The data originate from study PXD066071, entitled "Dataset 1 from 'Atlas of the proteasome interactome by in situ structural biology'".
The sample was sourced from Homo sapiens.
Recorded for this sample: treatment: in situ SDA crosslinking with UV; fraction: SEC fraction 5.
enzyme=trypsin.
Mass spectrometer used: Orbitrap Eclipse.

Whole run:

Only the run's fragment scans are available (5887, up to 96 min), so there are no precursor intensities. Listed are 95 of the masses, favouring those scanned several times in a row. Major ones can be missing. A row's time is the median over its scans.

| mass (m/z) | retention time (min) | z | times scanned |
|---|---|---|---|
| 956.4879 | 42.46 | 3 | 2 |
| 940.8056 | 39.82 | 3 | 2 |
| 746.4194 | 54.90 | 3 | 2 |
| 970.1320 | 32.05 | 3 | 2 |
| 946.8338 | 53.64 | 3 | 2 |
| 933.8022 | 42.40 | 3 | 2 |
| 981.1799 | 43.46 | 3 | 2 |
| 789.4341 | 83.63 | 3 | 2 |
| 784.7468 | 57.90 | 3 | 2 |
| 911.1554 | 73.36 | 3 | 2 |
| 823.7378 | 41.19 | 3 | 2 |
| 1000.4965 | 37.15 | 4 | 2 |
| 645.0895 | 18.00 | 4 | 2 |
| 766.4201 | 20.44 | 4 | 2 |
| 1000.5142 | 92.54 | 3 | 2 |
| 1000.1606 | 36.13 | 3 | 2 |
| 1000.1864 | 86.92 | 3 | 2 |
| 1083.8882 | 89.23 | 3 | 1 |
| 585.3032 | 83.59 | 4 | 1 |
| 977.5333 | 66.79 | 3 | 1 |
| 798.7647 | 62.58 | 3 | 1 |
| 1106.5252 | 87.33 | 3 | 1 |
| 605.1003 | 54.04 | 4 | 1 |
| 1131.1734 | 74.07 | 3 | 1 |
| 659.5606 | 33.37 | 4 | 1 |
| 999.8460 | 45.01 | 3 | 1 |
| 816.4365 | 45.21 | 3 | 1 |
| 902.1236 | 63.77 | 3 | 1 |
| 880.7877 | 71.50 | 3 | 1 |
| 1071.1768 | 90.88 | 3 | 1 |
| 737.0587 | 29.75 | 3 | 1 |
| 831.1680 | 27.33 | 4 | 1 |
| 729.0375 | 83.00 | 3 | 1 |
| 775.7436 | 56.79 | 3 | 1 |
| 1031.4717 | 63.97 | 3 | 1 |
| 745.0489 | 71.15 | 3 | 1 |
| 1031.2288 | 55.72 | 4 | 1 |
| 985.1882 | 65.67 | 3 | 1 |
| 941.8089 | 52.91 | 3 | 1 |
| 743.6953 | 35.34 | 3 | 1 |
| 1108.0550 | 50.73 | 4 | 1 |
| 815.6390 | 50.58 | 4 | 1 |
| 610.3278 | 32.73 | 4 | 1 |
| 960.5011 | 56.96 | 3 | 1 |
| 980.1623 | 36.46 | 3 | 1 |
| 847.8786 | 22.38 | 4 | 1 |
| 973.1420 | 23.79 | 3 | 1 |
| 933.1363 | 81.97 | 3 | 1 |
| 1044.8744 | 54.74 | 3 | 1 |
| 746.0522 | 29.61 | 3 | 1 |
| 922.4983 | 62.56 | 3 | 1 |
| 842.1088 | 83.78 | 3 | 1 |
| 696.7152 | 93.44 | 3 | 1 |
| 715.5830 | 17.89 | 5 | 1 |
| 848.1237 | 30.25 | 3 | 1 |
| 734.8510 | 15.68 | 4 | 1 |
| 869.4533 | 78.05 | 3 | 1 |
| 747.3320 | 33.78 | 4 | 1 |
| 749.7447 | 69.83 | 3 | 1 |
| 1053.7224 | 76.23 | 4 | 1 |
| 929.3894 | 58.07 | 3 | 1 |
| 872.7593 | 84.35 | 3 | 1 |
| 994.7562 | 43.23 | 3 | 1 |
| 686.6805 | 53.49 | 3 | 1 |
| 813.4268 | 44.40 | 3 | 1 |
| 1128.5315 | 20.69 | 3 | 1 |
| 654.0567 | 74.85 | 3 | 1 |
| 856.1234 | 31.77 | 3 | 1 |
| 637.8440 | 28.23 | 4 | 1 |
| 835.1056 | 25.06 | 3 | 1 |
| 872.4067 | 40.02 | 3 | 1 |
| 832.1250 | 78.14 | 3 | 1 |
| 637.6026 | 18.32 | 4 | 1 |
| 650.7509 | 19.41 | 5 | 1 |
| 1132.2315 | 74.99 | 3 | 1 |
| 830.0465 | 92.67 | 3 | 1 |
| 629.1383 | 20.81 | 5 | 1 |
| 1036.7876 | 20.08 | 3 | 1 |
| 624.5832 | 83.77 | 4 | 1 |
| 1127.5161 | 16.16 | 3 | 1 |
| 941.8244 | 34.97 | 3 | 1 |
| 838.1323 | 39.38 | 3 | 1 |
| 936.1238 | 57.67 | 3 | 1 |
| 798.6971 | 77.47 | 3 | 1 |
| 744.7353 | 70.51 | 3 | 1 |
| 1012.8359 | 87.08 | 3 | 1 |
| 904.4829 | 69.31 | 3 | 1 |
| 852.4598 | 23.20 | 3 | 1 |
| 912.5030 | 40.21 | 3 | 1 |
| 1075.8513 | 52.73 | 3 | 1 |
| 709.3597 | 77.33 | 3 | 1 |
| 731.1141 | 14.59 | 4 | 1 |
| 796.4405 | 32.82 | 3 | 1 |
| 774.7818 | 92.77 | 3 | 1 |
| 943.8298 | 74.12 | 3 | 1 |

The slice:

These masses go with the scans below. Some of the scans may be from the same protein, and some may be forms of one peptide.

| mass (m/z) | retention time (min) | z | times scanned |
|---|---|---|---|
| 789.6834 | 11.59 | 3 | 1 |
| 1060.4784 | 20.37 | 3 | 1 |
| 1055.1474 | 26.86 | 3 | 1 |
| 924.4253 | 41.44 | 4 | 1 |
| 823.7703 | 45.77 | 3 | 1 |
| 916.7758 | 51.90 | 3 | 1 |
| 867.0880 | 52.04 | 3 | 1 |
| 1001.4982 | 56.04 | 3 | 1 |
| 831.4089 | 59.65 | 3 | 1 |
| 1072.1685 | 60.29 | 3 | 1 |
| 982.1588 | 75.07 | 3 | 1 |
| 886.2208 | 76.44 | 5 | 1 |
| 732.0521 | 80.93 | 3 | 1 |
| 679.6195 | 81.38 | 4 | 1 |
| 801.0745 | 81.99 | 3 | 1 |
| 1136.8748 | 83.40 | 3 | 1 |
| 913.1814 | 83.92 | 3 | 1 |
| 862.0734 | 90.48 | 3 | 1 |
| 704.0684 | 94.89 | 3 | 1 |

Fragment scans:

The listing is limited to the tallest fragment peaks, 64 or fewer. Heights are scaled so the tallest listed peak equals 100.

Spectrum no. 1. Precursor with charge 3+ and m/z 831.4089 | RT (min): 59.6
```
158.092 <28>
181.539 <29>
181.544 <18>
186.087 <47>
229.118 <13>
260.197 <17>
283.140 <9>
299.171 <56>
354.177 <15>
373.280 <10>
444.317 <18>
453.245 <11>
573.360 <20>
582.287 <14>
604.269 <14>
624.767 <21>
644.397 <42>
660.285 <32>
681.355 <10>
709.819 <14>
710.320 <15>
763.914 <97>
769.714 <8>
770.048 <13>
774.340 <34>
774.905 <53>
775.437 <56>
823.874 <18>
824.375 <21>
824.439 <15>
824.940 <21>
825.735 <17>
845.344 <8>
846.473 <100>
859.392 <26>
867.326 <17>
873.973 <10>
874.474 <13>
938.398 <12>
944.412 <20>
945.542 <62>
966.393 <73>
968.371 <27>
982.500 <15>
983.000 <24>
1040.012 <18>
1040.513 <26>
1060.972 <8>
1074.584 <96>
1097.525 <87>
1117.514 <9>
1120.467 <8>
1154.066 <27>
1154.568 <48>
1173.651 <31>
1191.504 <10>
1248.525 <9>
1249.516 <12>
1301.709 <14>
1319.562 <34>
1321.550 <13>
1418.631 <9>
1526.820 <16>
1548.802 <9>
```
Possible peptides: no reliable match

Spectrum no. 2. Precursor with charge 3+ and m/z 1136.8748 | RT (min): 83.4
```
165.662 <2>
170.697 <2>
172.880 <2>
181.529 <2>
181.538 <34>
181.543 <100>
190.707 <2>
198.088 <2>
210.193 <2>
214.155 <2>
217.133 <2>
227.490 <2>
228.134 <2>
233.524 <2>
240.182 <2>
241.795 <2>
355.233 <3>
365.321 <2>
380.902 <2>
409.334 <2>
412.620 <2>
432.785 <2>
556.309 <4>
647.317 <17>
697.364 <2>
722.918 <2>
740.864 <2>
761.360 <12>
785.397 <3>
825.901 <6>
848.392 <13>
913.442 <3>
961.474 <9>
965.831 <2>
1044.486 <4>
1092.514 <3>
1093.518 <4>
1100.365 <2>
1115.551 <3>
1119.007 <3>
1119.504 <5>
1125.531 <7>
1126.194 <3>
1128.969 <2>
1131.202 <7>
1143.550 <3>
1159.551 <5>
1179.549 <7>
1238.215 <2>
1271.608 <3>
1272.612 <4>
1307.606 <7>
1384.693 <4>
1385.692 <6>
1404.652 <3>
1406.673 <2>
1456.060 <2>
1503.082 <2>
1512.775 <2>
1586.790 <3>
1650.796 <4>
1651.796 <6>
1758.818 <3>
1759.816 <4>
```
Possible peptides:
1) QLLSNPEMMVQIMENPFVQSMLSNPDLM(ox)R (0.99)
From: Ubiquilin-1 (UBQLN1, Q9UMX0)
Assignments:
```
165.662 <2> (?)
170.697 <2> (?)
172.880 <2> (?)
181.529 <2> (?)
181.538 <34> (?)
181.543 <100> (?)
190.707 <2> (?)
198.088 <2> (?)
210.193 <2> (?)
214.155 <2> (a2)
217.133 <2> (?)
227.490 <2> (?)
228.134 <2> (?)
233.524 <2> (?)
240.182 <2> (?)
241.795 <2> (?)
355.233 <3> (b3)
365.321 <2> (?)
380.902 <2> (?)
409.334 <2> (?)
412.620 <2> (?)
432.785 <2> (?)
556.309 <4> (b5)
647.317 <17> (y5)
697.364 <2> (y6-64)
722.918 <2> (?)
740.864 <2> (?)
761.360 <12> (y6)
785.397 <3> (?)
825.901 <6> (y14^2)
848.392 <13> (y7)
913.442 <3> (b8)
961.474 <9> (y8)
965.831 <2> (?)
1044.486 <4> (b9)
1092.514 <3> (y9)
1093.518 <4> (?)
1100.365 <2> (?)
1115.551 <3> (a10)
1119.007 <3> (?)
1119.504 <5> (?)
1125.531 <7> (b10-18)
1126.194 <3> (?)
1128.969 <2> (?)
1131.202 <7> (parent-17^3)
1143.550 <3> (b10)
1159.551 <5> (?)
1179.549 <7> (y10)
1238.215 <2> (?)
1271.608 <3> (b11)
1272.612 <4> (?)
1307.606 <7> (y11)
1384.693 <4> (b12)
1385.692 <6> (b12 isotope)
1404.652 <3> (?)
1406.673 <2> (y12)
1456.060 <2> (?)
1503.082 <2> (?)
1512.775 <2> (?)
1586.790 <3> (y14-64)
1650.796 <4> (y14)
1651.796 <6> (y14 isotope)
1758.818 <3> (b15)
1759.816 <4> (b15 isotope)
```

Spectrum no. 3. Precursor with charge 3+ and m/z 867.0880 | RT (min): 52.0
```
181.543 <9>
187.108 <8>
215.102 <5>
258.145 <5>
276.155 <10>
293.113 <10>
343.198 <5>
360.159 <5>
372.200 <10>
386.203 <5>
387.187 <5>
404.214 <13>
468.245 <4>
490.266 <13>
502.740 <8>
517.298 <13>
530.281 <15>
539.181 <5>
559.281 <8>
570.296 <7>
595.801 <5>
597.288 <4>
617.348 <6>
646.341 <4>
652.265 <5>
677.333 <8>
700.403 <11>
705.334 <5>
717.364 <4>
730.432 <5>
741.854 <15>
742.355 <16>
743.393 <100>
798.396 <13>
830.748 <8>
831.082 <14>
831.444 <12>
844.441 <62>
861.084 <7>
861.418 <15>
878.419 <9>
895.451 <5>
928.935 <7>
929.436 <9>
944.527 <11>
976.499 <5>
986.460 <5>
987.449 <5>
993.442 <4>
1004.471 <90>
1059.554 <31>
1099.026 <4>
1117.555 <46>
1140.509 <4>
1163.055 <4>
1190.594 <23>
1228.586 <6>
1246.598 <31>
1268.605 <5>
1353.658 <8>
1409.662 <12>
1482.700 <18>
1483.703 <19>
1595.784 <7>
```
Possible peptides:
1) DVKFPLMLDMYELC(cam)TPELQEK (0.99)
From: Ubiquitin carboxyl-terminal hydrolase 14 (USP14, P54578)
Assignments:
```
181.543 <9> (?)
187.108 <8> (a2)
215.102 <5> (b2)
258.145 <5> (y2-18)
276.155 <10> (y2)
293.113 <10> (int(YE))
343.198 <5> (b3)
360.159 <5> (int(MLD))
372.200 <10> (y6^2)
386.203 <5> (y3-18)
387.187 <5> (y3-17)
404.214 <13> (y3)
468.245 <4> (int(PELQ))
490.266 <13> (b4)
502.740 <8> (y8^2)
517.298 <13> (y4)
530.281 <15> (b9^2)
539.181 <5> (int(DMYE))
559.281 <8> (y9^2)
570.296 <7> (b5-17)
595.801 <5> (b10^2)
597.288 <4> (int(PELQE))
617.348 <6> (?)
646.341 <4> (y5)
652.265 <5> (?)
677.333 <8> (b11^2)
700.403 <11> (b6)
705.334 <5> (y11^2)
717.364 <4> (?)
730.432 <5> (?)
741.854 <15> (b12^2)
742.355 <16> (b12^2 isotope)
743.393 <100> (y6)
798.396 <13> (b13^2)
830.748 <8> (?)
831.082 <14> (?)
831.444 <12> (b7)
844.441 <62> (y7)
861.084 <7> (parent-18^3)
861.418 <15> (parent-17^3)
878.419 <9> (b14^2)
895.451 <5> (?)
928.935 <7> (b15^2)
929.436 <9> (b15^2 isotope)
944.527 <11> (b8)
976.499 <5> (?)
986.460 <5> (y8-18)
987.449 <5> (y8-17)
993.442 <4> (?)
1004.471 <90> (y8)
1059.554 <31> (b9)
1099.026 <4> (?)
1117.555 <46> (y9)
1140.509 <4> (?)
1163.055 <4> (?)
1190.594 <23> (b10)
1228.586 <6> (y10-18)
1246.598 <31> (y10)
1268.605 <5> (?)
1353.658 <8> (b11)
1409.662 <12> (y11)
1482.700 <18> (b12)
1483.703 <19> (b12 isotope)
1595.784 <7> (b13)
```

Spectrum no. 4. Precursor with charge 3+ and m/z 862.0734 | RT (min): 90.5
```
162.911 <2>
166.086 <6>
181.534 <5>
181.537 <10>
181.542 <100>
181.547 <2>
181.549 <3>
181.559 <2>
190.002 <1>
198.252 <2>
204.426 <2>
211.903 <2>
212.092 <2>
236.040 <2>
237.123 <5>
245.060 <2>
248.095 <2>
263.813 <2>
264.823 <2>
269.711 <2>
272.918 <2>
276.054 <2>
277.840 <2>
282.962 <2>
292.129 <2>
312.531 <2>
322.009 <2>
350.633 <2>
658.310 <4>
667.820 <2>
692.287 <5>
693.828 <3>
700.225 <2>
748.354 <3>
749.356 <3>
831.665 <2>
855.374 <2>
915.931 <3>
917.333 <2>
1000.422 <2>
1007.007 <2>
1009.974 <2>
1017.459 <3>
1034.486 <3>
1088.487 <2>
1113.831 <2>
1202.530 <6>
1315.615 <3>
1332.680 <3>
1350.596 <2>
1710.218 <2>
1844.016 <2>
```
Possible peptides:
1) LDNYDAPDIANIAISNELFEEAF (0.90)
From: Clathrin heavy chain 1 (CLTC, Q00610)
Assignments:
```
162.911 <2> (?)
166.086 <6> (y1)
181.534 <5> (?)
181.537 <10> (?)
181.542 <100> (?)
181.547 <2> (?)
181.549 <3> (?)
181.559 <2> (?)
190.002 <1> (?)
198.252 <2> (?)
204.426 <2> (?)
211.903 <2> (?)
212.092 <2> (?)
236.040 <2> (?)
237.123 <5> (y2)
245.060 <2> (?)
248.095 <2> (?)
263.813 <2> (?)
264.823 <2> (?)
269.711 <2> (?)
272.918 <2> (?)
276.054 <2> (?)
277.840 <2> (?)
282.962 <2> (?)
292.129 <2> (?)
312.531 <2> (?)
322.009 <2> (?)
350.633 <2> (?)
658.310 <4> (?)
667.820 <2> (?)
692.287 <5> (b6)
693.828 <3> (?)
700.225 <2> (?)
748.354 <3> (?)
749.356 <3> (?)
831.665 <2> (?)
855.374 <2> (?)
915.931 <3> (?)
917.333 <2> (?)
1000.422 <2> (b9-17)
1007.007 <2> (?)
1009.974 <2> (?)
1017.459 <3> (b9)
1034.486 <3> (?)
1088.487 <2> (b10)
1113.831 <2> (?)
1202.530 <6> (b11)
1315.615 <3> (b12)
1332.680 <3> (?)
1350.596 <2> (?)
1710.218 <2> (?)
1844.016 <2> (?)
```

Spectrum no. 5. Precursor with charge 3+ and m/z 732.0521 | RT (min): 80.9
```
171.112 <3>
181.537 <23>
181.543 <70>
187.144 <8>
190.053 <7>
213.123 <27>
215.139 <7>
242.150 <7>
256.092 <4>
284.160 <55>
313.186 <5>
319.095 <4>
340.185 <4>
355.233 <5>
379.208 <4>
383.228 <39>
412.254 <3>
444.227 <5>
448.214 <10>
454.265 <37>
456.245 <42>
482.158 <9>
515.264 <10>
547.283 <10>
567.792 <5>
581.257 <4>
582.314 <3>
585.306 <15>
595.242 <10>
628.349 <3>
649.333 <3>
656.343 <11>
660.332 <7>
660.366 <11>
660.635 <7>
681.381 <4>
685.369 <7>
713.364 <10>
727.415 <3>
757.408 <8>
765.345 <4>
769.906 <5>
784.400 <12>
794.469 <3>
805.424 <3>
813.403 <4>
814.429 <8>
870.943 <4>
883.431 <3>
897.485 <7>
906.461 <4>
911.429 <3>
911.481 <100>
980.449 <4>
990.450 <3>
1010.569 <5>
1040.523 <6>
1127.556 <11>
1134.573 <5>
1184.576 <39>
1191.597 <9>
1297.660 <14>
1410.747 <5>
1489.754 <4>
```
Possible peptides:
1) (ac)-AVAVAMAGALIGSEPGPAEELAK (0.99)
From: ATP-dependent RNA helicase DHX8 (DHX8, Q14562)
Assignments:
```
171.112 <3> (int(VA))
181.537 <23> (?)
181.543 <70> (?)
187.144 <8> (?)
190.053 <7> (?)
213.123 <27> (b2)
215.139 <7> (?)
242.150 <7> (int(AVA))
256.092 <4> (?)
284.160 <55> (b3)
313.186 <5> (int(AGAL))
319.095 <4> (?)
340.185 <4> (?)
355.233 <5> (a4)
379.208 <4> (y7^2)
383.228 <39> (b4)
412.254 <3> (?)
444.227 <5> (?)
448.214 <10> (?)
454.265 <37> (b5)
456.245 <42> (y9^2)
482.158 <9> (?)
515.264 <10> (?)
547.283 <10> (?)
567.792 <5> (?)
581.257 <4> (int(PGPAEE))
582.314 <3> (?)
585.306 <15> (b6)
595.242 <10> (?)
628.349 <3> (a7)
649.333 <3> (y13^2)
656.343 <11> (b7)
660.332 <7> (?)
660.366 <11> (?)
660.635 <7> (?)
681.381 <4> (?)
685.369 <7> (a8)
713.364 <10> (b8)
727.415 <3> (?)
757.408 <8> (y7)
765.345 <4> (?)
769.906 <5> (y16^2)
784.400 <12> (b9)
794.469 <3> (?)
805.424 <3> (y17^2)
813.403 <4> (?)
814.429 <8> (y8)
870.943 <4> (y18^2)
883.431 <3> (?)
897.485 <7> (b10)
906.461 <4> (y19^2)
911.429 <3> (?)
911.481 <100> (y9)
980.449 <4> (?)
990.450 <3> (?)
1010.569 <5> (b11)
1040.523 <6> (y10)
1127.556 <11> (y11)
1134.573 <5> (?)
1184.576 <39> (y12)
1191.597 <9> (?)
1297.660 <14> (y13)
1410.747 <5> (y14)
1489.754 <4> (?)
```

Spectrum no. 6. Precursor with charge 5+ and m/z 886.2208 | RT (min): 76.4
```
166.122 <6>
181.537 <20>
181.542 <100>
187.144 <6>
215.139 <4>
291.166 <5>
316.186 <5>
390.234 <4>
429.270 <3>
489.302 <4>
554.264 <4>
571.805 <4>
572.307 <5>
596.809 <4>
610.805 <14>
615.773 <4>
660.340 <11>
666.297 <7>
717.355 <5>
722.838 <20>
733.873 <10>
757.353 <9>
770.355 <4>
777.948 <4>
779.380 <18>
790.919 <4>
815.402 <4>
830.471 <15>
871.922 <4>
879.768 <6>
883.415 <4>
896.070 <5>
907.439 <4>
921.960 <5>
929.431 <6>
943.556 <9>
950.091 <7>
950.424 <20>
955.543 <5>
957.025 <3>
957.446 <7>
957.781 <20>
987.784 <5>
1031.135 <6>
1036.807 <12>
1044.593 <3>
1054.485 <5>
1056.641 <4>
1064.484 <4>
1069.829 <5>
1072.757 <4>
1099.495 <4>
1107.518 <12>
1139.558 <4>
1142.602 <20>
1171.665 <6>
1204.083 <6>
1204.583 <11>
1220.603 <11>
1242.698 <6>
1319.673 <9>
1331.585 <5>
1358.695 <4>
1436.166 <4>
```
Possible peptides:
1) AAEQAHLWAELVFLYDKYEEYDNAIITMMNHPTDAWK (0.90)
From: Clathrin heavy chain 1 (CLTC, Q00610)
Assignments:
```
166.122 <6> (?)
181.537 <20> (?)
181.542 <100> (?)
187.144 <6> (?)
215.139 <4> (?)
291.166 <5> (?)
316.186 <5> (?)
390.234 <4> (?)
429.270 <3> (?)
489.302 <4> (?)
554.264 <4> (b10^2)
571.805 <4> (?)
572.307 <5> (?)
596.809 <4> (?)
610.805 <14> (b11^2)
615.773 <4> (y10^2)
660.340 <11> (b12^2)
666.297 <7> (y11^2)
717.355 <5> (y6)
722.838 <20> (y12^2)
733.873 <10> (b13^2)
757.353 <9> (?)
770.355 <4> (?)
777.948 <4> (?)
779.380 <18> (y13^2)
790.919 <4> (?)
815.402 <4> (?)
830.471 <15> (?)
871.922 <4> (y15^2)
879.768 <6> (?)
883.415 <4> (?)
896.070 <5> (?)
907.439 <4> (b8)
921.960 <5> (?)
929.431 <6> (y16^2)
943.556 <9> (?)
950.091 <7> (y23^3)
950.424 <20> (y23^3 isotope)
955.543 <5> (?)
957.025 <3> (?)
957.446 <7> (b24^3)
957.781 <20> (b24^3 isotope)
987.784 <5> (y24^3)
1031.135 <6> (?)
1036.807 <12> (y25^3)
1044.593 <3> (?)
1054.485 <5> (?)
1056.641 <4> (?)
1064.484 <4> (?)
1069.829 <5> (y26^3)
1072.757 <4> (?)
1099.495 <4> (y9)
1107.518 <12> (b10)
1139.558 <4> (b19^2)
1142.602 <20> (?)
1171.665 <6> (?)
1204.083 <6> (b20^2)
1204.583 <11> (b20^2 isotope)
1220.603 <11> (b11)
1242.698 <6> (?)
1319.673 <9> (b12)
1331.585 <5> (y11)
1358.695 <4> (?)
1436.166 <4> (?)
```

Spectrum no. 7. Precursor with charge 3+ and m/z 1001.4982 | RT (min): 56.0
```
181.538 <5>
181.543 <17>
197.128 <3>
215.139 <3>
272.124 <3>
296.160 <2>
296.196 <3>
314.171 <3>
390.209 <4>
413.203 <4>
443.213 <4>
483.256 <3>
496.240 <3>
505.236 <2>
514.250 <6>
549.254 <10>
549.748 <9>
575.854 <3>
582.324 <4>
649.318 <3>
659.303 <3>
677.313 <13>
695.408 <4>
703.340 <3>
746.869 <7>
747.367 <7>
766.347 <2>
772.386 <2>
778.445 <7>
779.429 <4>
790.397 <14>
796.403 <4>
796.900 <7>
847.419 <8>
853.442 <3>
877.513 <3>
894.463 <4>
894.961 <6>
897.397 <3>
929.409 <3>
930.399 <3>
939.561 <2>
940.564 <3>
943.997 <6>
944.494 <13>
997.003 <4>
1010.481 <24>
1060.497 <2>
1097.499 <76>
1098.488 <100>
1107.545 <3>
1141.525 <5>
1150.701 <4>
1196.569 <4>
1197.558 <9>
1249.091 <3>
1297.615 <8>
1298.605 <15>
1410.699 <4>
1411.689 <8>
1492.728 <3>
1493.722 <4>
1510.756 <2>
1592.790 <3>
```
Possible peptides:
1) EIAEAYLGYPVTN(deam)AVITVPAYFNDSQR (0.30)
2) something else (0.70)
From: Heat shock 70 kDa protein 1A (HSPA1A, P0DMV8), if the peptide is right
Assignments:
```
181.538 <5> (?)
181.543 <17> (?)
197.128 <3> (int(PV))
215.139 <3> (a2)
272.124 <3> (int(AEA))
296.160 <2> (b3-18)
296.196 <3> (?)
314.171 <3> (b3)
390.209 <4> (y3)
413.203 <4> (int(PVTN(deam)))
443.213 <4> (b4)
483.256 <3> (?)
496.240 <3> (b5-18)
505.236 <2> (y4)
514.250 <6> (b5)
549.254 <10> (y9^2)
549.748 <9> (?)
575.854 <3> (?)
582.324 <4> (?)
649.318 <3> (y11^2)
659.303 <3> (b6-18)
677.313 <13> (b6)
695.408 <4> (?)
703.340 <3> (?)
746.869 <7> (y13-17^2)
747.367 <7> (y13-17^2 isotope)
766.347 <2> (y6)
772.386 <2> (b7-18)
778.445 <7> (?)
779.429 <4> (?)
790.397 <14> (b7)
796.403 <4> (?)
796.900 <7> (?)
847.419 <8> (b8)
853.442 <3> (?)
877.513 <3> (?)
894.463 <4> (?)
894.961 <6> (?)
897.397 <3> (?)
929.409 <3> (y7)
930.399 <3> (?)
939.561 <2> (?)
940.564 <3> (?)
943.997 <6> (?)
944.494 <13> (?)
997.003 <4> (y18^2)
1010.481 <24> (b9)
1060.497 <2> (?)
1097.499 <76> (y9)
1098.488 <100> (?)
1107.545 <3> (b10)
1141.525 <5> (?)
1150.701 <4> (?)
1196.569 <4> (y10)
1197.558 <9> (?)
1249.091 <3> (?)
1297.615 <8> (y11)
1298.605 <15> (?)
1410.699 <4> (y12)
1411.689 <8> (?)
1492.728 <3> (y13-17)
1493.722 <4> (b14)
1510.756 <2> (?)
1592.790 <3> (b15)
```

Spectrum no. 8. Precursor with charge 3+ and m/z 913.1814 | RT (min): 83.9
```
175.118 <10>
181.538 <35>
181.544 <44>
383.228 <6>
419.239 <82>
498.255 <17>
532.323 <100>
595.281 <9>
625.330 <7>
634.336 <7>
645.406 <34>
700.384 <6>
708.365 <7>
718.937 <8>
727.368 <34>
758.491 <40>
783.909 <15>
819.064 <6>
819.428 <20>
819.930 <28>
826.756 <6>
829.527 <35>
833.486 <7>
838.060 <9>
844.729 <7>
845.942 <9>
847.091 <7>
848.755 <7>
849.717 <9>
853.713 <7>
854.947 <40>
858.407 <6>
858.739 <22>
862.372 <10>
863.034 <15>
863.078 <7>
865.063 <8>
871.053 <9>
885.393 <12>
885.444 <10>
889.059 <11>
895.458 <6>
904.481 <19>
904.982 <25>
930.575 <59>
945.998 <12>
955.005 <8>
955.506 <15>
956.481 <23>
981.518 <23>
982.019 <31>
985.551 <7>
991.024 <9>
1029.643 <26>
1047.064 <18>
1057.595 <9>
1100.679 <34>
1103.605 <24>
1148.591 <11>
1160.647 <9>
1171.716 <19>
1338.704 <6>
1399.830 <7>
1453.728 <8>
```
Possible peptides:
1) LHTYLAGEAPTLADLAAVTALLLPFR (0.99)
From: Valine--tRNA ligase (VARS1, P26640)
Assignments:
```
175.118 <10> (y1)
181.538 <35> (?)
181.544 <44> (?)
383.228 <6> (int(APTL))
419.239 <82> (y3)
498.255 <17> (int(PTLAD))
532.323 <100> (y4)
595.281 <9> (?)
625.330 <7> (b12-18^2)
634.336 <7> (b12^2)
645.406 <34> (y5)
700.384 <6> (?)
708.365 <7> (?)
718.937 <8> (?)
727.368 <34> (b14^2)
758.491 <40> (y6)
783.909 <15> (b15^2)
819.064 <6> (?)
819.428 <20> (b16^2)
819.930 <28> (b16^2 isotope)
826.756 <6> (?)
829.527 <35> (y7)
833.486 <7> (?)
838.060 <9> (?)
844.729 <7> (?)
845.942 <9> (b17-18^2)
847.091 <7> (?)
848.755 <7> (?)
849.717 <9> (?)
853.713 <7> (?)
854.947 <40> (b17^2)
858.407 <6> (?)
858.739 <22> (?)
862.372 <10> (?)
863.034 <15> (?)
863.078 <7> (?)
865.063 <8> (?)
871.053 <9> (?)
885.393 <12> (?)
885.444 <10> (b8)
889.059 <11> (?)
895.458 <6> (?)
904.481 <19> (b18^2)
904.982 <25> (b18^2 isotope)
930.575 <59> (y8)
945.998 <12> (b19-18^2)
955.005 <8> (b19^2)
955.506 <15> (b19^2 isotope)
956.481 <23> (b9)
981.518 <23> (b20-18^2)
982.019 <31> (b20-18^2 isotope)
985.551 <7> (?)
991.024 <9> (?)
1029.643 <26> (y9)
1047.064 <18> (b21^2)
1057.595 <9> (?)
1100.679 <34> (y10)
1103.605 <24> (b22^2)
1148.591 <11> (?)
1160.647 <9> (?)
1171.716 <19> (y11)
1338.704 <6> (b13)
1399.830 <7> (y13)
1453.728 <8> (b14)
```

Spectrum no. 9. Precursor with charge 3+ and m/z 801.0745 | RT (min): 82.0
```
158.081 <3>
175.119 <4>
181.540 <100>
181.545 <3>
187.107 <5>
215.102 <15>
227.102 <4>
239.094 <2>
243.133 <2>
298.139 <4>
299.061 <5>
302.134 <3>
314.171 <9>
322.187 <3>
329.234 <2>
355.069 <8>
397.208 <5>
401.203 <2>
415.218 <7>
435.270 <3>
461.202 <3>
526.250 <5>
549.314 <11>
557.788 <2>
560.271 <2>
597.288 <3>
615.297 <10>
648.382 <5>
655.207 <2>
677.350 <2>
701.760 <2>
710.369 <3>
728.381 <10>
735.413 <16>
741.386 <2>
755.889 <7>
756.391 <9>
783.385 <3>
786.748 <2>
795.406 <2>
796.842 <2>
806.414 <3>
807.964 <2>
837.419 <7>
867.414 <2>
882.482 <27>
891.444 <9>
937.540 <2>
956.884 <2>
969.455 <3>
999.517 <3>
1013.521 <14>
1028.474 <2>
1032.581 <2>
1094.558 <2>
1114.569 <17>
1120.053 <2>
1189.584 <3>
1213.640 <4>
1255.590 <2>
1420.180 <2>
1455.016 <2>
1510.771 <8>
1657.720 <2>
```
Possible peptides:
1) DVVTEAIYPEAVTMFSVNLFR (0.99)
From: Serine/threonine-protein phosphatase 2A 56 kDa regulatory subunit delta isoform (PPP2R5D, Q14738)
Assignments:
```
158.081 <3> (?)
175.119 <4> (y1)
181.540 <100> (?)
181.545 <3> (?)
187.107 <5> (a2)
215.102 <15> (b2)
227.102 <4> (int(PE))
239.094 <2> (?)
243.133 <2> (?)
298.139 <4> (int(PEA))
299.061 <5> (?)
302.134 <3> (int(TEA))
314.171 <9> (b3)
322.187 <3> (y2)
329.234 <2> (?)
355.069 <8> (?)
397.208 <5> (b4-18)
401.203 <2> (int(VTEA))
415.218 <7> (b4)
435.270 <3> (y3)
461.202 <3> (int(YPEA))
526.250 <5> (b5-18)
549.314 <11> (y4)
557.788 <2> (y9^2)
560.271 <2> (?)
597.288 <3> (b6-18)
615.297 <10> (b6)
648.382 <5> (y5)
655.207 <2> (?)
677.350 <2> (?)
701.760 <2> (?)
710.369 <3> (b7-18)
728.381 <10> (b7)
735.413 <16> (y6)
741.386 <2> (?)
755.889 <7> (y13^2)
756.391 <9> (y13^2 isotope)
783.385 <3> (?)
786.748 <2> (?)
795.406 <2> (?)
796.842 <2> (?)
806.414 <3> (?)
807.964 <2> (?)
837.419 <7> (y14^2)
867.414 <2> (?)
882.482 <27> (y7)
891.444 <9> (b8)
937.540 <2> (?)
956.884 <2> (?)
969.455 <3> (?)
999.517 <3> (?)
1013.521 <14> (y8)
1028.474 <2> (?)
1032.581 <2> (?)
1094.558 <2> (?)
1114.569 <17> (y9)
1120.053 <2> (?)
1189.584 <3> (?)
1213.640 <4> (y10)
1255.590 <2> (?)
1420.180 <2> (?)
1455.016 <2> (?)
1510.771 <8> (y13)
1657.720 <2> (?)
```

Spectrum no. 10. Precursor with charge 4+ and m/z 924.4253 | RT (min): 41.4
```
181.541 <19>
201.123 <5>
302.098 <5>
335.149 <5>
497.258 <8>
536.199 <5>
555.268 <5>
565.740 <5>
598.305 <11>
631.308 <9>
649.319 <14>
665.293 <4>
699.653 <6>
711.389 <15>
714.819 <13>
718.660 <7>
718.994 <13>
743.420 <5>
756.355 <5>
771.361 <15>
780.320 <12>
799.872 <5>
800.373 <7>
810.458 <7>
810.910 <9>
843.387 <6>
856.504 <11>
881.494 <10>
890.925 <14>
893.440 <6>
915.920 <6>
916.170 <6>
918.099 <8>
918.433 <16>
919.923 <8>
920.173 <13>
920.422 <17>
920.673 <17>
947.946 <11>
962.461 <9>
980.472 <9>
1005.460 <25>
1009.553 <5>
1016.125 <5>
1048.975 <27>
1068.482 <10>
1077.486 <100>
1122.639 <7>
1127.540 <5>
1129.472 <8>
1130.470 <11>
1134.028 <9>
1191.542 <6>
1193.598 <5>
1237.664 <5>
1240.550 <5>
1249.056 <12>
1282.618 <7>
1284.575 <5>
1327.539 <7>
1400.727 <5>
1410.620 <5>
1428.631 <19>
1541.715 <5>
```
Possible peptides:
1) EVKYEPFSFADDIGSN(deam)NC(cam)GYYDLQAVLTHQGR (0.85)
2) EVKYEPFSFADDIGSNN(deam)C(cam)GYYDLQAVLTHQGR (0.15)
Positional isomers that this scan does not fully resolve.
From: Ubiquitin carboxyl-terminal hydrolase 14 (USP14, P54578)
Assignments for the first candidate:
```
181.541 <19> (?)
201.123 <5> (a2)
302.098 <5> (int(ADD))
335.149 <5> (?)
497.258 <8> (y4)
536.199 <5> (?)
555.268 <5> (b9-18^2)
565.740 <5> (?)
598.305 <11> (y5)
631.308 <9> (b5-18)
649.319 <14> (b5)
665.293 <4> (int(PFSFAD))
699.653 <6> (y18^3)
711.389 <15> (y6)
714.819 <13> (b12^2)
718.660 <7> (y19^3)
718.994 <13> (y19^3 isotope)
743.420 <5> (?)
756.355 <5> (y20^3)
771.361 <15> (b13^2)
780.320 <12> (?)
799.872 <5> (b14^2)
800.373 <7> (b14^2 isotope)
810.458 <7> (y7)
810.910 <9> (y14^2)
843.387 <6> (b15^2)
856.504 <11> (?)
881.494 <10> (y8)
890.925 <14> (y15^2)
893.440 <6> (b7)
915.920 <6> (?)
916.170 <6> (?)
918.099 <8> (?)
918.433 <16> (?)
919.923 <8> (parent-18^4)
920.173 <13> (parent-17^4)
920.422 <17> (parent-17^4 isotope)
920.673 <17> (parent-17^4 2nd isotope)
947.946 <11> (y16^2)
962.461 <9> (b8-18)
980.472 <9> (b8)
1005.460 <25> (y17^2)
1009.553 <5> (y9)
1016.125 <5> (y27^3)
1048.975 <27> (y18^2)
1068.482 <10> (y19-18^2)
1077.486 <100> (y19^2)
1122.639 <7> (y10)
1127.540 <5> (b9)
1129.472 <8> (?)
1130.470 <11> (?)
1134.028 <9> (y20^2)
1191.542 <6> (y21^2)
1193.598 <5> (?)
1237.664 <5> (y11)
1240.550 <5> (y22-17^2)
1249.056 <12> (y22^2)
1282.618 <7> (?)
1284.575 <5> (y23^2)
1327.539 <7> (?)
1400.727 <5> (y12)
1410.620 <5> (b12-18)
1428.631 <19> (b12)
1541.715 <5> (b13)
```

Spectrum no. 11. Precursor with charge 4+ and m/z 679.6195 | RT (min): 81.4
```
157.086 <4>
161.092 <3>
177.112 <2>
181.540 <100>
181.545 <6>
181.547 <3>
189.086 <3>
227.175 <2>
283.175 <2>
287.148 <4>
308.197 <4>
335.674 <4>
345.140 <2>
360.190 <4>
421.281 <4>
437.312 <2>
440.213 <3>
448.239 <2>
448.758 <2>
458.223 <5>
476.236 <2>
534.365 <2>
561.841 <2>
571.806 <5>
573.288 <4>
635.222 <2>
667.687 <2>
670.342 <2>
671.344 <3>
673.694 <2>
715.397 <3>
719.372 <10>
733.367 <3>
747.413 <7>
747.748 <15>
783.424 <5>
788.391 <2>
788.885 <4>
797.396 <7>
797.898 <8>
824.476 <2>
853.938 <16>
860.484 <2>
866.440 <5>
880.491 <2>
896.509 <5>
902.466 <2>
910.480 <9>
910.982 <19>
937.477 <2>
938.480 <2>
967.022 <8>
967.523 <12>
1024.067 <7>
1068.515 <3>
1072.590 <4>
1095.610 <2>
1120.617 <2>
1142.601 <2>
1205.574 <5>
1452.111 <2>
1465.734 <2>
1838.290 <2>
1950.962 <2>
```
Possible peptides:
1) TSSSIPPIILLQFLHMAFPQFAEK (0.99)
From: Ubiquitin carboxyl-terminal hydrolase 14 (USP14, P54578)
Assignments:
```
157.086 <4> (?)
161.092 <3> (a2)
177.112 <2> (?)
181.540 <100> (?)
181.545 <6> (?)
181.547 <3> (?)
189.086 <3> (b2)
227.175 <2> (?)
283.175 <2> (?)
287.148 <4> (?)
308.197 <4> (int(IPP))
335.674 <4> (?)
345.140 <2> (b4-18)
360.190 <4> (y6^2)
421.281 <4> (int(IPPI))
437.312 <2> (int(PIIL))
440.213 <3> (?)
448.239 <2> (a5)
448.758 <2> (?)
458.223 <5> (b5-18)
476.236 <2> (b5)
534.365 <2> (int(PPIIL))
561.841 <2> (?)
571.806 <5> (?)
573.288 <4> (b6)
635.222 <2> (?)
667.687 <2> (?)
670.342 <2> (b7)
671.344 <3> (?)
673.694 <2> (?)
715.397 <3> (?)
719.372 <10> (y6)
733.367 <3> (y12^2)
747.413 <7> (y19^3)
747.748 <15> (y19^3 isotope)
783.424 <5> (b8)
788.391 <2> (y13-18^2)
788.885 <4> (y13-17^2)
797.396 <7> (y13^2)
797.898 <8> (y13^2 isotope)
824.476 <2> (b15^2)
853.938 <16> (y14^2)
860.484 <2> (?)
866.440 <5> (y7)
880.491 <2> (?)
896.509 <5> (b9)
902.466 <2> (?)
910.480 <9> (y15^2)
910.982 <19> (y15^2 isotope)
937.477 <2> (y8)
938.480 <2> (y8 isotope)
967.022 <8> (y16^2)
967.523 <12> (y16^2 isotope)
1024.067 <7> (?)
1068.515 <3> (y9)
1072.590 <4> (?)
1095.610 <2> (?)
1120.617 <2> (y19^2)
1142.601 <2> (?)
1205.574 <5> (y10)
1452.111 <2> (?)
1465.734 <2> (y12)
1838.290 <2> (?)
1950.962 <2> (?)
```

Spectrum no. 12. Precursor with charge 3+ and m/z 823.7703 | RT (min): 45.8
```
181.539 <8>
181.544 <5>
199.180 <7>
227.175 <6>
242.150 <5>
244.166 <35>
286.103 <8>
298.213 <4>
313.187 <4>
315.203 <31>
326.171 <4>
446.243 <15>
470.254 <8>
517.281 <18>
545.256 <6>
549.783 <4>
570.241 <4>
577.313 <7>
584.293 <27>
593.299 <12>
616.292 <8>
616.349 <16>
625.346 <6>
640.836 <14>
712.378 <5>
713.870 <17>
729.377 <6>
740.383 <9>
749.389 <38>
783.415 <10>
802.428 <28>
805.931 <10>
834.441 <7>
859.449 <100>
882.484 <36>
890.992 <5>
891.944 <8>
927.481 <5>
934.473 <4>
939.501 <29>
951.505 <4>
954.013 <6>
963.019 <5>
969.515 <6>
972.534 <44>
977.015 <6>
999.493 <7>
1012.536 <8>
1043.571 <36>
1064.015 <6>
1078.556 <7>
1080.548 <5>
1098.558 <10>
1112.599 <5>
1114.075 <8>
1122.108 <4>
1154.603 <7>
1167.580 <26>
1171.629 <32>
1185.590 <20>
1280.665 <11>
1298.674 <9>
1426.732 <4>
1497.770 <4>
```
Possible peptides:
1) LFNHLSAVSESIQALGWVAMAPK (0.99)
From: Adenylyl cyclase-associated protein 1 (CAP1, Q01518)
Assignments:
```
181.539 <8> (?)
181.544 <5> (?)
199.180 <7> (?)
227.175 <6> (?)
242.150 <5> (int(IQ))
244.166 <35> (y2)
286.103 <8> (?)
298.213 <4> (?)
313.187 <4> (int(IQA))
315.203 <31> (y3)
326.171 <4> (?)
446.243 <15> (y4)
470.254 <8> (?)
517.281 <18> (y5)
545.256 <6> (?)
549.783 <4> (b10^2)
570.241 <4> (?)
577.313 <7> (?)
584.293 <27> (b11-18^2)
593.299 <12> (b11^2)
616.292 <8> (?)
616.349 <16> (y6)
625.346 <6> (b5)
640.836 <14> (b12-18^2)
712.378 <5> (b6)
713.870 <17> (b13^2)
729.377 <6> (?)
740.383 <9> (b14-18^2)
749.389 <38> (b14^2)
783.415 <10> (b7)
802.428 <28> (y7)
805.931 <10> (b15^2)
834.441 <7> (b16^2)
859.449 <100> (y8)
882.484 <36> (b8)
890.992 <5> (?)
891.944 <8> (?)
927.481 <5> (b17^2)
934.473 <4> (?)
939.501 <29> (?)
951.505 <4> (b9-18)
954.013 <6> (?)
963.019 <5> (?)
969.515 <6> (b9)
972.534 <44> (y9)
977.015 <6> (b18^2)
999.493 <7> (?)
1012.536 <8> (b19^2)
1043.571 <36> (y10)
1064.015 <6> (?)
1078.556 <7> (?)
1080.548 <5> (b10-18)
1098.558 <10> (b10)
1112.599 <5> (?)
1114.075 <8> (?)
1122.108 <4> (?)
1154.603 <7> (y11-17)
1167.580 <26> (b11-18)
1171.629 <32> (y11)
1185.590 <20> (b11)
1280.665 <11> (b12-18)
1298.674 <9> (b12)
1426.732 <4> (b13)
1497.770 <4> (b14)
```

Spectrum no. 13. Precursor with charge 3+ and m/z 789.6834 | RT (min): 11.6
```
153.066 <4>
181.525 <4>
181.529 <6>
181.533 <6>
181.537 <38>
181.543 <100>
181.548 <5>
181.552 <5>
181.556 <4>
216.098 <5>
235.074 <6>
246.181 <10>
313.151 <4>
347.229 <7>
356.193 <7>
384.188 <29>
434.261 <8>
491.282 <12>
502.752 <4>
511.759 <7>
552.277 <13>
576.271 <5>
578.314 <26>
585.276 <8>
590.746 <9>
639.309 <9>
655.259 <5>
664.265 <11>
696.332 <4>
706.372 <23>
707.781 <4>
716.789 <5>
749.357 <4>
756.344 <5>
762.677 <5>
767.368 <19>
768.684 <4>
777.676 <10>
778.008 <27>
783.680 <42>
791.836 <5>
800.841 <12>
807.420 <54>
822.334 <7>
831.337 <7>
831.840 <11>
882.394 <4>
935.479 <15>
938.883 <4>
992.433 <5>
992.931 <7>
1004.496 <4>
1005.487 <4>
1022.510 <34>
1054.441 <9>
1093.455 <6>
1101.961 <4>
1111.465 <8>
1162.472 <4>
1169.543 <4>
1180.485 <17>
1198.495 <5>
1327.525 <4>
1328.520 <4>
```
Possible peptides: unknown
Several fragments fit a peptide of similar m/z: APNTPASGANGDGSM(ox)SQTQSGSTVK, charge 3, m/z 789.36; its peaks: y2 = 246.181, y3 = 347.229, b4 = 384.188, y4 = 434.261, y5 = 491.282, b6 = 552.277, y6 = 578.314, b7 = 639.309, b8 = 696.332, y7 = 706.372, b9 = 767.368, y8 = 807.420, y9 = 935.479, y10 = 1022.510, y11 = 1169.543

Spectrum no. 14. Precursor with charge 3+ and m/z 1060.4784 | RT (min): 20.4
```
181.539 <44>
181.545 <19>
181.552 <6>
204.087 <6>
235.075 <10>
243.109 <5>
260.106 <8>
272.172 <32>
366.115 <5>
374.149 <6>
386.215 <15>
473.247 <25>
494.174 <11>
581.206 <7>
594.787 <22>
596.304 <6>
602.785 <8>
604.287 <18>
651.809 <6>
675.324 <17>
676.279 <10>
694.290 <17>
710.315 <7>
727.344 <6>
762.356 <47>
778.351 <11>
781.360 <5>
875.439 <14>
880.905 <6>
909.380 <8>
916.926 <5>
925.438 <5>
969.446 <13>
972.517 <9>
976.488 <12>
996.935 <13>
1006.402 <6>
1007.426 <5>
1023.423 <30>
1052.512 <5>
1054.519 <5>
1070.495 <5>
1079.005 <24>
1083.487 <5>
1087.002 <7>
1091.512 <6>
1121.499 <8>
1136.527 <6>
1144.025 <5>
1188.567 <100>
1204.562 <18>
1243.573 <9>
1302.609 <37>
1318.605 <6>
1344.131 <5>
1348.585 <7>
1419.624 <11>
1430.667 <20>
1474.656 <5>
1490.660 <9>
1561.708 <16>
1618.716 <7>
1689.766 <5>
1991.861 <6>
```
Possible peptides:
1) SM(ox)MQSLSQNPDLAAQMQNPDTLSAMSNPR (0.85)
2) SMM(ox)QSLSQNPDLAAQMQNPDTLSAMSNPR (0.10)
Positional isomers that this scan does not fully resolve.
From: a variant or close relative of Ubiquilin-1 (UBQLN1, Q9UMX0)
Assignments for the first candidate:
```
181.539 <44> (?)
181.545 <19> (?)
181.552 <6> (?)
204.087 <6> (?)
235.075 <10> (b2)
243.109 <5> (int(QN))
260.106 <8> (int(MQ))
272.172 <32> (y2)
366.115 <5> (b3)
374.149 <6> (int(MQN))
386.215 <15> (y3)
473.247 <25> (y4)
494.174 <11> (b4)
581.206 <7> (b5)
594.787 <22> (y11^2)
596.304 <6> (int(PDLAAQ))
602.785 <8> (?)
604.287 <18> (y5)
651.809 <6> (y12^2)
675.324 <17> (y6)
676.279 <10> (b6-18)
694.290 <17> (b6)
710.315 <7> (?)
727.344 <6> (?)
762.356 <47> (y7)
778.351 <11> (?)
781.360 <5> (y14^2)
875.439 <14> (y8)
880.905 <6> (y16^2)
909.380 <8> (b8)
916.926 <5> (?)
925.438 <5> (?)
969.446 <13> (?)
972.517 <9> (?)
976.488 <12> (y9)
996.935 <13> (?)
1006.402 <6> (b9-17)
1007.426 <5> (?)
1023.423 <30> (b9)
1052.512 <5> (?)
1054.519 <5> (?)
1070.495 <5> (y20-17^2)
1079.005 <24> (y20^2)
1083.487 <5> (?)
1087.002 <7> (?)
1091.512 <6> (y10)
1121.499 <8> (?)
1136.527 <6> (?)
1144.025 <5> (?)
1188.567 <100> (y11)
1204.562 <18> (?)
1243.573 <9> (y23^2)
1302.609 <37> (y12)
1318.605 <6> (?)
1344.131 <5> (?)
1348.585 <7> (b12)
1419.624 <11> (b13)
1430.667 <20> (y13)
1474.656 <5> (?)
1490.660 <9> (b14)
1561.708 <16> (y14)
1618.716 <7> (b15)
1689.766 <5> (y15)
1991.861 <6> (b18)
```

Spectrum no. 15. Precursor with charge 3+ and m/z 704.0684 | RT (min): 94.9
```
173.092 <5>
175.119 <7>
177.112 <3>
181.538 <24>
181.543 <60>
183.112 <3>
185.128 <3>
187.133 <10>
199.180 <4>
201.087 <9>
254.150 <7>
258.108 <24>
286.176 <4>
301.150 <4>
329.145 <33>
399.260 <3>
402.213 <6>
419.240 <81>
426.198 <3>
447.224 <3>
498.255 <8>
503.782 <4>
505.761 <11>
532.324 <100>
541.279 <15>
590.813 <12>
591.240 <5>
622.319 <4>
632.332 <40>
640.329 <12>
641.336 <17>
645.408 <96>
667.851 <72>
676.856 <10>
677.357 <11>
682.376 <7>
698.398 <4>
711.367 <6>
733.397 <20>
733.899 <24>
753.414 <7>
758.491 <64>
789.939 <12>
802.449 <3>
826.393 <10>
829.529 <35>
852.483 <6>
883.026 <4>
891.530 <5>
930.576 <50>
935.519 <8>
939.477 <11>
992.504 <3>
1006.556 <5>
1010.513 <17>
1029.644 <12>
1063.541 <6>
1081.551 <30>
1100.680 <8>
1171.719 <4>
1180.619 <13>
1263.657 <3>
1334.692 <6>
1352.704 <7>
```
Compared with scan 8, the neutral mass is about 627.34 Da lighter. The peaks in common include scan 8's y4, y5, y6, y7, y8, y9, y10 and y11. Moved by the same mass: scan 8's b8 to 258.108 (b3 here), b9 to 329.145 (b4 here), b13 to 711.367 (b8 here), b14 to 826.393 (b9 here).
Possible peptides:
1) AGEAPTLADLAAVTALLLPFR (0.99)
From: Valine--tRNA ligase (VARS1, P26640)
Assignments:
```
173.092 <5> (int(TA))
175.119 <7> (y1)
177.112 <3> (?)
181.538 <24> (?)
181.543 <60> (?)
183.112 <3> (?)
185.128 <3> (int(LA))
187.133 <10> (?)
199.180 <4> (?)
201.087 <9> (int(EA))
254.150 <7> (?)
258.108 <24> (b3)
286.176 <4> (int(TLA))
301.150 <4> (a4)
329.145 <33> (b4)
399.260 <3> (int(TALL))
402.213 <6> (y3-17)
419.240 <81> (y3)
426.198 <3> (b5)
447.224 <3> (?)
498.255 <8> (int(PTLAD))
503.782 <4> (?)
505.761 <11> (?)
532.324 <100> (y4)
541.279 <15> (?)
590.813 <12> (?)
591.240 <5> (?)
622.319 <4> (b7-18)
632.332 <40> (?)
640.329 <12> (b7)
641.336 <17> (?)
645.408 <96> (y5)
667.851 <72> (?)
676.856 <10> (?)
677.357 <11> (?)
682.376 <7> (?)
698.398 <4> (parent-17^3)
711.367 <6> (b8)
733.397 <20> (?)
733.899 <24> (?)
753.414 <7> (?)
758.491 <64> (y6)
789.939 <12> (?)
802.449 <3> (?)
826.393 <10> (b9)
829.529 <35> (y7)
852.483 <6> (?)
883.026 <4> (?)
891.530 <5> (y17^2)
930.576 <50> (y8)
935.519 <8> (?)
939.477 <11> (b10)
992.504 <3> (b11-18)
1006.556 <5> (?)
1010.513 <17> (b11)
1029.644 <12> (y9)
1063.541 <6> (b12-18)
1081.551 <30> (b12)
1100.680 <8> (y10)
1171.719 <4> (y11)
1180.619 <13> (b13)
1263.657 <3> (b14-18)
1334.692 <6> (b15-18)
1352.704 <7> (b15)
```

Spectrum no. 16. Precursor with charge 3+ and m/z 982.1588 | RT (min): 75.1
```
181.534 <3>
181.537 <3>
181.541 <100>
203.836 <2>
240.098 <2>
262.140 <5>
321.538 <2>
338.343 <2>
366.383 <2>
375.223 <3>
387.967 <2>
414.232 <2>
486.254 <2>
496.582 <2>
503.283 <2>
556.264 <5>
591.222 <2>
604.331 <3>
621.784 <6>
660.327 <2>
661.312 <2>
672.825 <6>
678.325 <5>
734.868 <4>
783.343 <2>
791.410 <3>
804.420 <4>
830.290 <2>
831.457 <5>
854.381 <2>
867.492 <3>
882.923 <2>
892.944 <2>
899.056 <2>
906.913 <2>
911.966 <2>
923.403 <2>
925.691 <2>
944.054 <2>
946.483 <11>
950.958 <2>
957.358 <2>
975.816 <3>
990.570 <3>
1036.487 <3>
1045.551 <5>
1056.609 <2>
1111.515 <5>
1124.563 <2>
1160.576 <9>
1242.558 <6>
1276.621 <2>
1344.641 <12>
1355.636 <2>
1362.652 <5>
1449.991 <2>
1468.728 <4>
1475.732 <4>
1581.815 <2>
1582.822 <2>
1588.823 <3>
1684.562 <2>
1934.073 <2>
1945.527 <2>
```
Possible peptides: no peptide assigned

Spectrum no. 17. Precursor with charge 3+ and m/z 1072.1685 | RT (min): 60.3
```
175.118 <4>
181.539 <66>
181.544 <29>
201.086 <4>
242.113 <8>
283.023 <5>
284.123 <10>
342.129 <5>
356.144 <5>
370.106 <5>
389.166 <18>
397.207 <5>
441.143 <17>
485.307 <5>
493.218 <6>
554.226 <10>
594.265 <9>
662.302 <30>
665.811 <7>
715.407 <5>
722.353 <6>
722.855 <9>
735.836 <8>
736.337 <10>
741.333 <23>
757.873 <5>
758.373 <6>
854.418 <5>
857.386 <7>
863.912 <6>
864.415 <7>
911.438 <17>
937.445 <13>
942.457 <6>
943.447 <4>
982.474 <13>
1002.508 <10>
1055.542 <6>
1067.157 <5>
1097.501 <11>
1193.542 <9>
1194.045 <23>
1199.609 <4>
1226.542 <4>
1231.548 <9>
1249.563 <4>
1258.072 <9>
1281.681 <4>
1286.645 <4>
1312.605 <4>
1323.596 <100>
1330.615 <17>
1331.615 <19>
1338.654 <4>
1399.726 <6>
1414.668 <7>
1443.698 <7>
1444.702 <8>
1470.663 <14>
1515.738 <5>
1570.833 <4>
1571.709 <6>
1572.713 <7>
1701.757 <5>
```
Possible peptides:
1) STAEPEEIC(cam)TLVIAETFPEDAGIFTC(cam)SAR (0.99)
From: Palladin (PALLD, Q8WX93)
Assignments:
```
175.118 <4> (y1)
181.539 <66> (?)
181.544 <29> (?)
201.086 <4> (int(AE))
242.113 <8> (b3-18)
283.023 <5> (?)
284.123 <10> (?)
342.129 <5> (int(PED))
356.144 <5> (int(EPE))
370.106 <5> (?)
389.166 <18> (b4)
397.207 <5> (?)
441.143 <17> (?)
485.307 <5> (?)
493.218 <6> (y4)
554.226 <10> (?)
594.265 <9> (y5)
662.302 <30> (y12^2)
665.811 <7> (?)
715.407 <5> (?)
722.353 <6> (?)
722.855 <9> (?)
735.836 <8> (y13^2)
736.337 <10> (y13^2 isotope)
741.333 <23> (y6)
757.873 <5> (?)
758.373 <6> (?)
854.418 <5> (y7)
857.386 <7> (b8)
863.912 <6> (?)
864.415 <7> (?)
911.438 <17> (y8)
937.445 <13> (?)
942.457 <6> (?)
943.447 <4> (?)
982.474 <13> (y9)
1002.508 <10> (?)
1055.542 <6> (?)
1067.157 <5> (?)
1097.501 <11> (y10)
1193.542 <9> (?)
1194.045 <23> (?)
1199.609 <4> (?)
1226.542 <4> (y11)
1231.548 <9> (b11)
1249.563 <4> (?)
1258.072 <9> (?)
1281.681 <4> (?)
1286.645 <4> (?)
1312.605 <4> (b12-18)
1323.596 <100> (y12)
1330.615 <17> (b12)
1331.615 <19> (b12 isotope)
1338.654 <4> (?)
1399.726 <6> (?)
1414.668 <7> (?)
1443.698 <7> (b13)
1444.702 <8> (b13 isotope)
1470.663 <14> (y13)
1515.738 <5> (?)
1570.833 <4> (?)
1571.709 <6> (y14)
1572.713 <7> (y14 isotope)
1701.757 <5> (?)
```

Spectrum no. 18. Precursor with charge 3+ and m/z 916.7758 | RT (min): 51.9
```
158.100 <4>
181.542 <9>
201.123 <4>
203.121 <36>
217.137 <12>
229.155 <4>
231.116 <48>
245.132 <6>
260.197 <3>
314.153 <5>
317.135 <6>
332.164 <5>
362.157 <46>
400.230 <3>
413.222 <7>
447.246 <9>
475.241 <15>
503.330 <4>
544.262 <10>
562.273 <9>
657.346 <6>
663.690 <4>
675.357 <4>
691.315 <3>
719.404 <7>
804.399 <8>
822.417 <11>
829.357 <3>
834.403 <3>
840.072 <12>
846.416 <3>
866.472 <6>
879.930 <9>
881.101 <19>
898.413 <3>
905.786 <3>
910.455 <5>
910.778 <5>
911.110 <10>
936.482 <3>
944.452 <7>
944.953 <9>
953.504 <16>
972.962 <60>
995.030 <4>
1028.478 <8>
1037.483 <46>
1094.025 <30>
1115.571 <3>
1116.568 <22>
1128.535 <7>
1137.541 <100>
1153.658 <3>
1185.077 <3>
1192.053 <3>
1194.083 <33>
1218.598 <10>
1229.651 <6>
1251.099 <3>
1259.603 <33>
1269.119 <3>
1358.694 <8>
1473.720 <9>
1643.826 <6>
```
Possible peptides:
1) MVMISLEGEDGLDEIYSFSESLRK (0.99)
From: X-ray repair cross-complementing protein 5 (XRCC5, P13010)
Assignments:
```
158.100 <4> (?)
181.542 <9> (?)
201.123 <4> (int(IS))
203.121 <36> (a2)
217.137 <12> (int(MI-28))
229.155 <4> (?)
231.116 <48> (b2)
245.132 <6> (int(MI))
260.197 <3> (?)
314.153 <5> (int(MIS-18))
317.135 <6> (?)
332.164 <5> (int(MIS))
362.157 <46> (b3)
400.230 <3> (?)
413.222 <7> (?)
447.246 <9> (a4)
475.241 <15> (b4)
503.330 <4> (y4)
544.262 <10> (b5-18)
562.273 <9> (b5)
657.346 <6> (b6-18)
663.690 <4> (?)
675.357 <4> (b6)
691.315 <3> (?)
719.404 <7> (y6)
804.399 <8> (b7)
822.417 <11> (y14^2)
829.357 <3> (?)
834.403 <3> (?)
840.072 <12> (y22^3)
846.416 <3> (?)
866.472 <6> (y7)
879.930 <9> (y15^2)
881.101 <19> (?)
898.413 <3> (?)
905.786 <3> (?)
910.455 <5> (?)
910.778 <5> (parent-18^3)
911.110 <10> (parent-18^3 isotope)
936.482 <3> (y8-17)
944.452 <7> (y16^2)
944.953 <9> (y16^2 isotope)
953.504 <16> (y8)
972.962 <60> (y17^2)
995.030 <4> (?)
1028.478 <8> (y18-18^2)
1037.483 <46> (y18^2)
1094.025 <30> (y19^2)
1115.571 <3> (?)
1116.568 <22> (y9)
1128.535 <7> (y20-18^2)
1137.541 <100> (y20^2)
1153.658 <3> (?)
1185.077 <3> (y21-18^2)
1192.053 <3> (?)
1194.083 <33> (y21^2)
1218.598 <10> (?)
1229.651 <6> (y10)
1251.099 <3> (y22-17^2)
1259.603 <33> (y22^2)
1269.119 <3> (?)
1358.694 <8> (y11)
1473.720 <9> (y12)
1643.826 <6> (y14)
```

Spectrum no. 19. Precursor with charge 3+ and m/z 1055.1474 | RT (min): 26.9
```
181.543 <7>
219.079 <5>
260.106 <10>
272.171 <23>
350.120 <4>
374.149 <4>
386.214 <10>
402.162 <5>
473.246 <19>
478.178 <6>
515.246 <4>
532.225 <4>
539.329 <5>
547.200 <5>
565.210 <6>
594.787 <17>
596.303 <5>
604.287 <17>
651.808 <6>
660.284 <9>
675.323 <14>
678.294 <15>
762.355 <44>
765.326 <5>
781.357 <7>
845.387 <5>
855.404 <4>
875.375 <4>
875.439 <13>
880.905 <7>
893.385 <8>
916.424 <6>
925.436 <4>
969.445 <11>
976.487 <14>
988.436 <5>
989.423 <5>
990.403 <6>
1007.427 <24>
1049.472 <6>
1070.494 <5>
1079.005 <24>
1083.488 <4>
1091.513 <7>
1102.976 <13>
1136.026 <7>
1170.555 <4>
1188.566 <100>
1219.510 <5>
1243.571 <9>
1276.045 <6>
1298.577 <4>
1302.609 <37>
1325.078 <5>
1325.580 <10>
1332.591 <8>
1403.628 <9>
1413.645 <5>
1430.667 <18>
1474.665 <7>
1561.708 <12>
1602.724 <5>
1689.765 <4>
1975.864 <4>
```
Against scan 14, this peptide measures about 15.99 Da lighter. The peaks in common include that scan's y12^2, y13, y14, y14^2, y15, y16^2, y20^2 and y23^2. Shifted by that mass: that scan's b2 to 219.079, b3 to 350.120, b4 to 478.178, b5 to 565.210, b6 to 678.294.
Possible peptides:
1) SMMQSLSQNPDLAAQMQNPDTLSAMSNPR (0.99)
From: a variant or close relative of Ubiquilin-1 (UBQLN1, Q9UMX0)
Assignments:
```
181.543 <7> (?)
219.079 <5> (b2)
260.106 <10> (int(MQ))
272.171 <23> (y2)
350.120 <4> (b3)
374.149 <4> (int(MQN))
386.214 <10> (y3)
402.162 <5> (?)
473.246 <19> (y4)
478.178 <6> (b4)
515.246 <4> (?)
532.225 <4> (?)
539.329 <5> (?)
547.200 <5> (b5-18)
565.210 <6> (b5)
594.787 <17> (y11^2)
596.303 <5> (int(PDLAAQ))
604.287 <17> (y5)
651.808 <6> (y12^2)
660.284 <9> (b6-18)
675.323 <14> (y6)
678.294 <15> (b6)
762.355 <44> (y7)
765.326 <5> (b7)
781.357 <7> (y14^2)
845.387 <5> (y15^2)
855.404 <4> (?)
875.375 <4> (b8-18)
875.439 <13> (y8)
880.905 <7> (y16^2)
893.385 <8> (b8)
916.424 <6> (y17^2)
925.436 <4> (?)
969.445 <11> (?)
976.487 <14> (y9)
988.436 <5> (?)
989.423 <5> (b9-18)
990.403 <6> (b9-17)
1007.427 <24> (b9)
1049.472 <6> (parent-17^3)
1070.494 <5> (y20-17^2)
1079.005 <24> (y20^2)
1083.488 <4> (?)
1091.513 <7> (y10)
1102.976 <13> (?)
1136.026 <7> (y21^2)
1170.555 <4> (y11-18)
1188.566 <100> (y11)
1219.510 <5> (b11)
1243.571 <9> (y23^2)
1276.045 <6> (?)
1298.577 <4> (?)
1302.609 <37> (y12)
1325.078 <5> (?)
1325.580 <10> (?)
1332.591 <8> (b12)
1403.628 <9> (b13)
1413.645 <5> (y13-17)
1430.667 <18> (y13)
1474.665 <7> (b14)
1561.708 <12> (y14)
1602.724 <5> (b15)
1689.765 <4> (y15)
1975.864 <4> (b18)
```

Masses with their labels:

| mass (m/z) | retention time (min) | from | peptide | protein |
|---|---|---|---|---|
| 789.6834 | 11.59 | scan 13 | unknown | - |
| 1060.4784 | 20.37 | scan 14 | SM(ox)MQSLSQNPDLAAQMQNPDTLSAMSNPR (site uncertain) | a variant or close relative of UBQLN1 |
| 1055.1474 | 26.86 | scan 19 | SMMQSLSQNPDLAAQMQNPDTLSAMSNPR | a variant or close relative of UBQLN1 |
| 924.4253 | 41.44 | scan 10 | EVKYEPFSFADDIGSN(deam)NC(cam)GYYDLQAVLTHQGR (site uncertain) | USP14 |
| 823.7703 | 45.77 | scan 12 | LFNHLSAVSESIQALGWVAMAPK | CAP1 |
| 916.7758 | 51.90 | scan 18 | MVMISLEGEDGLDEIYSFSESLRK | XRCC5 |
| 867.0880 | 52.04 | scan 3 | DVKFPLMLDMYELC(cam)TPELQEK | USP14 |
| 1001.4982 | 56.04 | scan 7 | EIAEAYLGYPVTN(deam)AVITVPAYFNDSQR (only a guess) | HSPA1A, if the peptide is right |
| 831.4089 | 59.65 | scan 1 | unknown | - |
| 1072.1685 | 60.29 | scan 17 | STAEPEEIC(cam)TLVIAETFPEDAGIFTC(cam)SAR | PALLD |
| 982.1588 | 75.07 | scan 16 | unknown | - |
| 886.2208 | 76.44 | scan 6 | AAEQAHLWAELVFLYDKYEEYDNAIITMMNHPTDAWK | CLTC |
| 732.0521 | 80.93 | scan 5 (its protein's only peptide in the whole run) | (ac)-AVAVAMAGALIGSEPGPAEELAK | DHX8 (rests on one peptide) |
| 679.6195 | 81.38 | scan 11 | TSSSIPPIILLQFLHMAFPQFAEK | USP14 |
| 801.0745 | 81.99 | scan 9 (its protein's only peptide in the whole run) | DVVTEAIYPEAVTMFSVNLFR | PPP2R5D (rests on one peptide) |
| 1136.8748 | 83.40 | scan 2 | QLLSNPEMMVQIMENPFVQSMLSNPDLM(ox)R | UBQLN1 |
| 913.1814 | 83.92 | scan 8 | LHTYLAGEAPTLADLAAVTALLLPFR | VARS1 |
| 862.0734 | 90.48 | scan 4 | LDNYDAPDIANIAISNELFEEAF | CLTC |
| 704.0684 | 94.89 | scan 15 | AGEAPTLADLAAVTALLLPFR | VARS1 |

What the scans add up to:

- Scans 2, 14 and 19: 2 peptides of Ubiquilin-1 (UBQLN1, Q9UMX0) or of its close relatives.
- Scans 3, 10 and 11: 3 peptides of Ubiquitin carboxyl-terminal hydrolase 14 (USP14, P54578). These scans cover residues 166-189, 346-366 and 398-429 of its 494 residues.
- Scans 4 and 6: 2 peptides of Clathrin heavy chain 1 (CLTC, Q00610). These scans cover residues 1047-1069 and 1351-1387 of its 1675 residues.
- Scans 8 and 15: 2 peptides of Valine--tRNA ligase (VARS1, P26640). These scans cover residues 148-173 of its 1264 residues.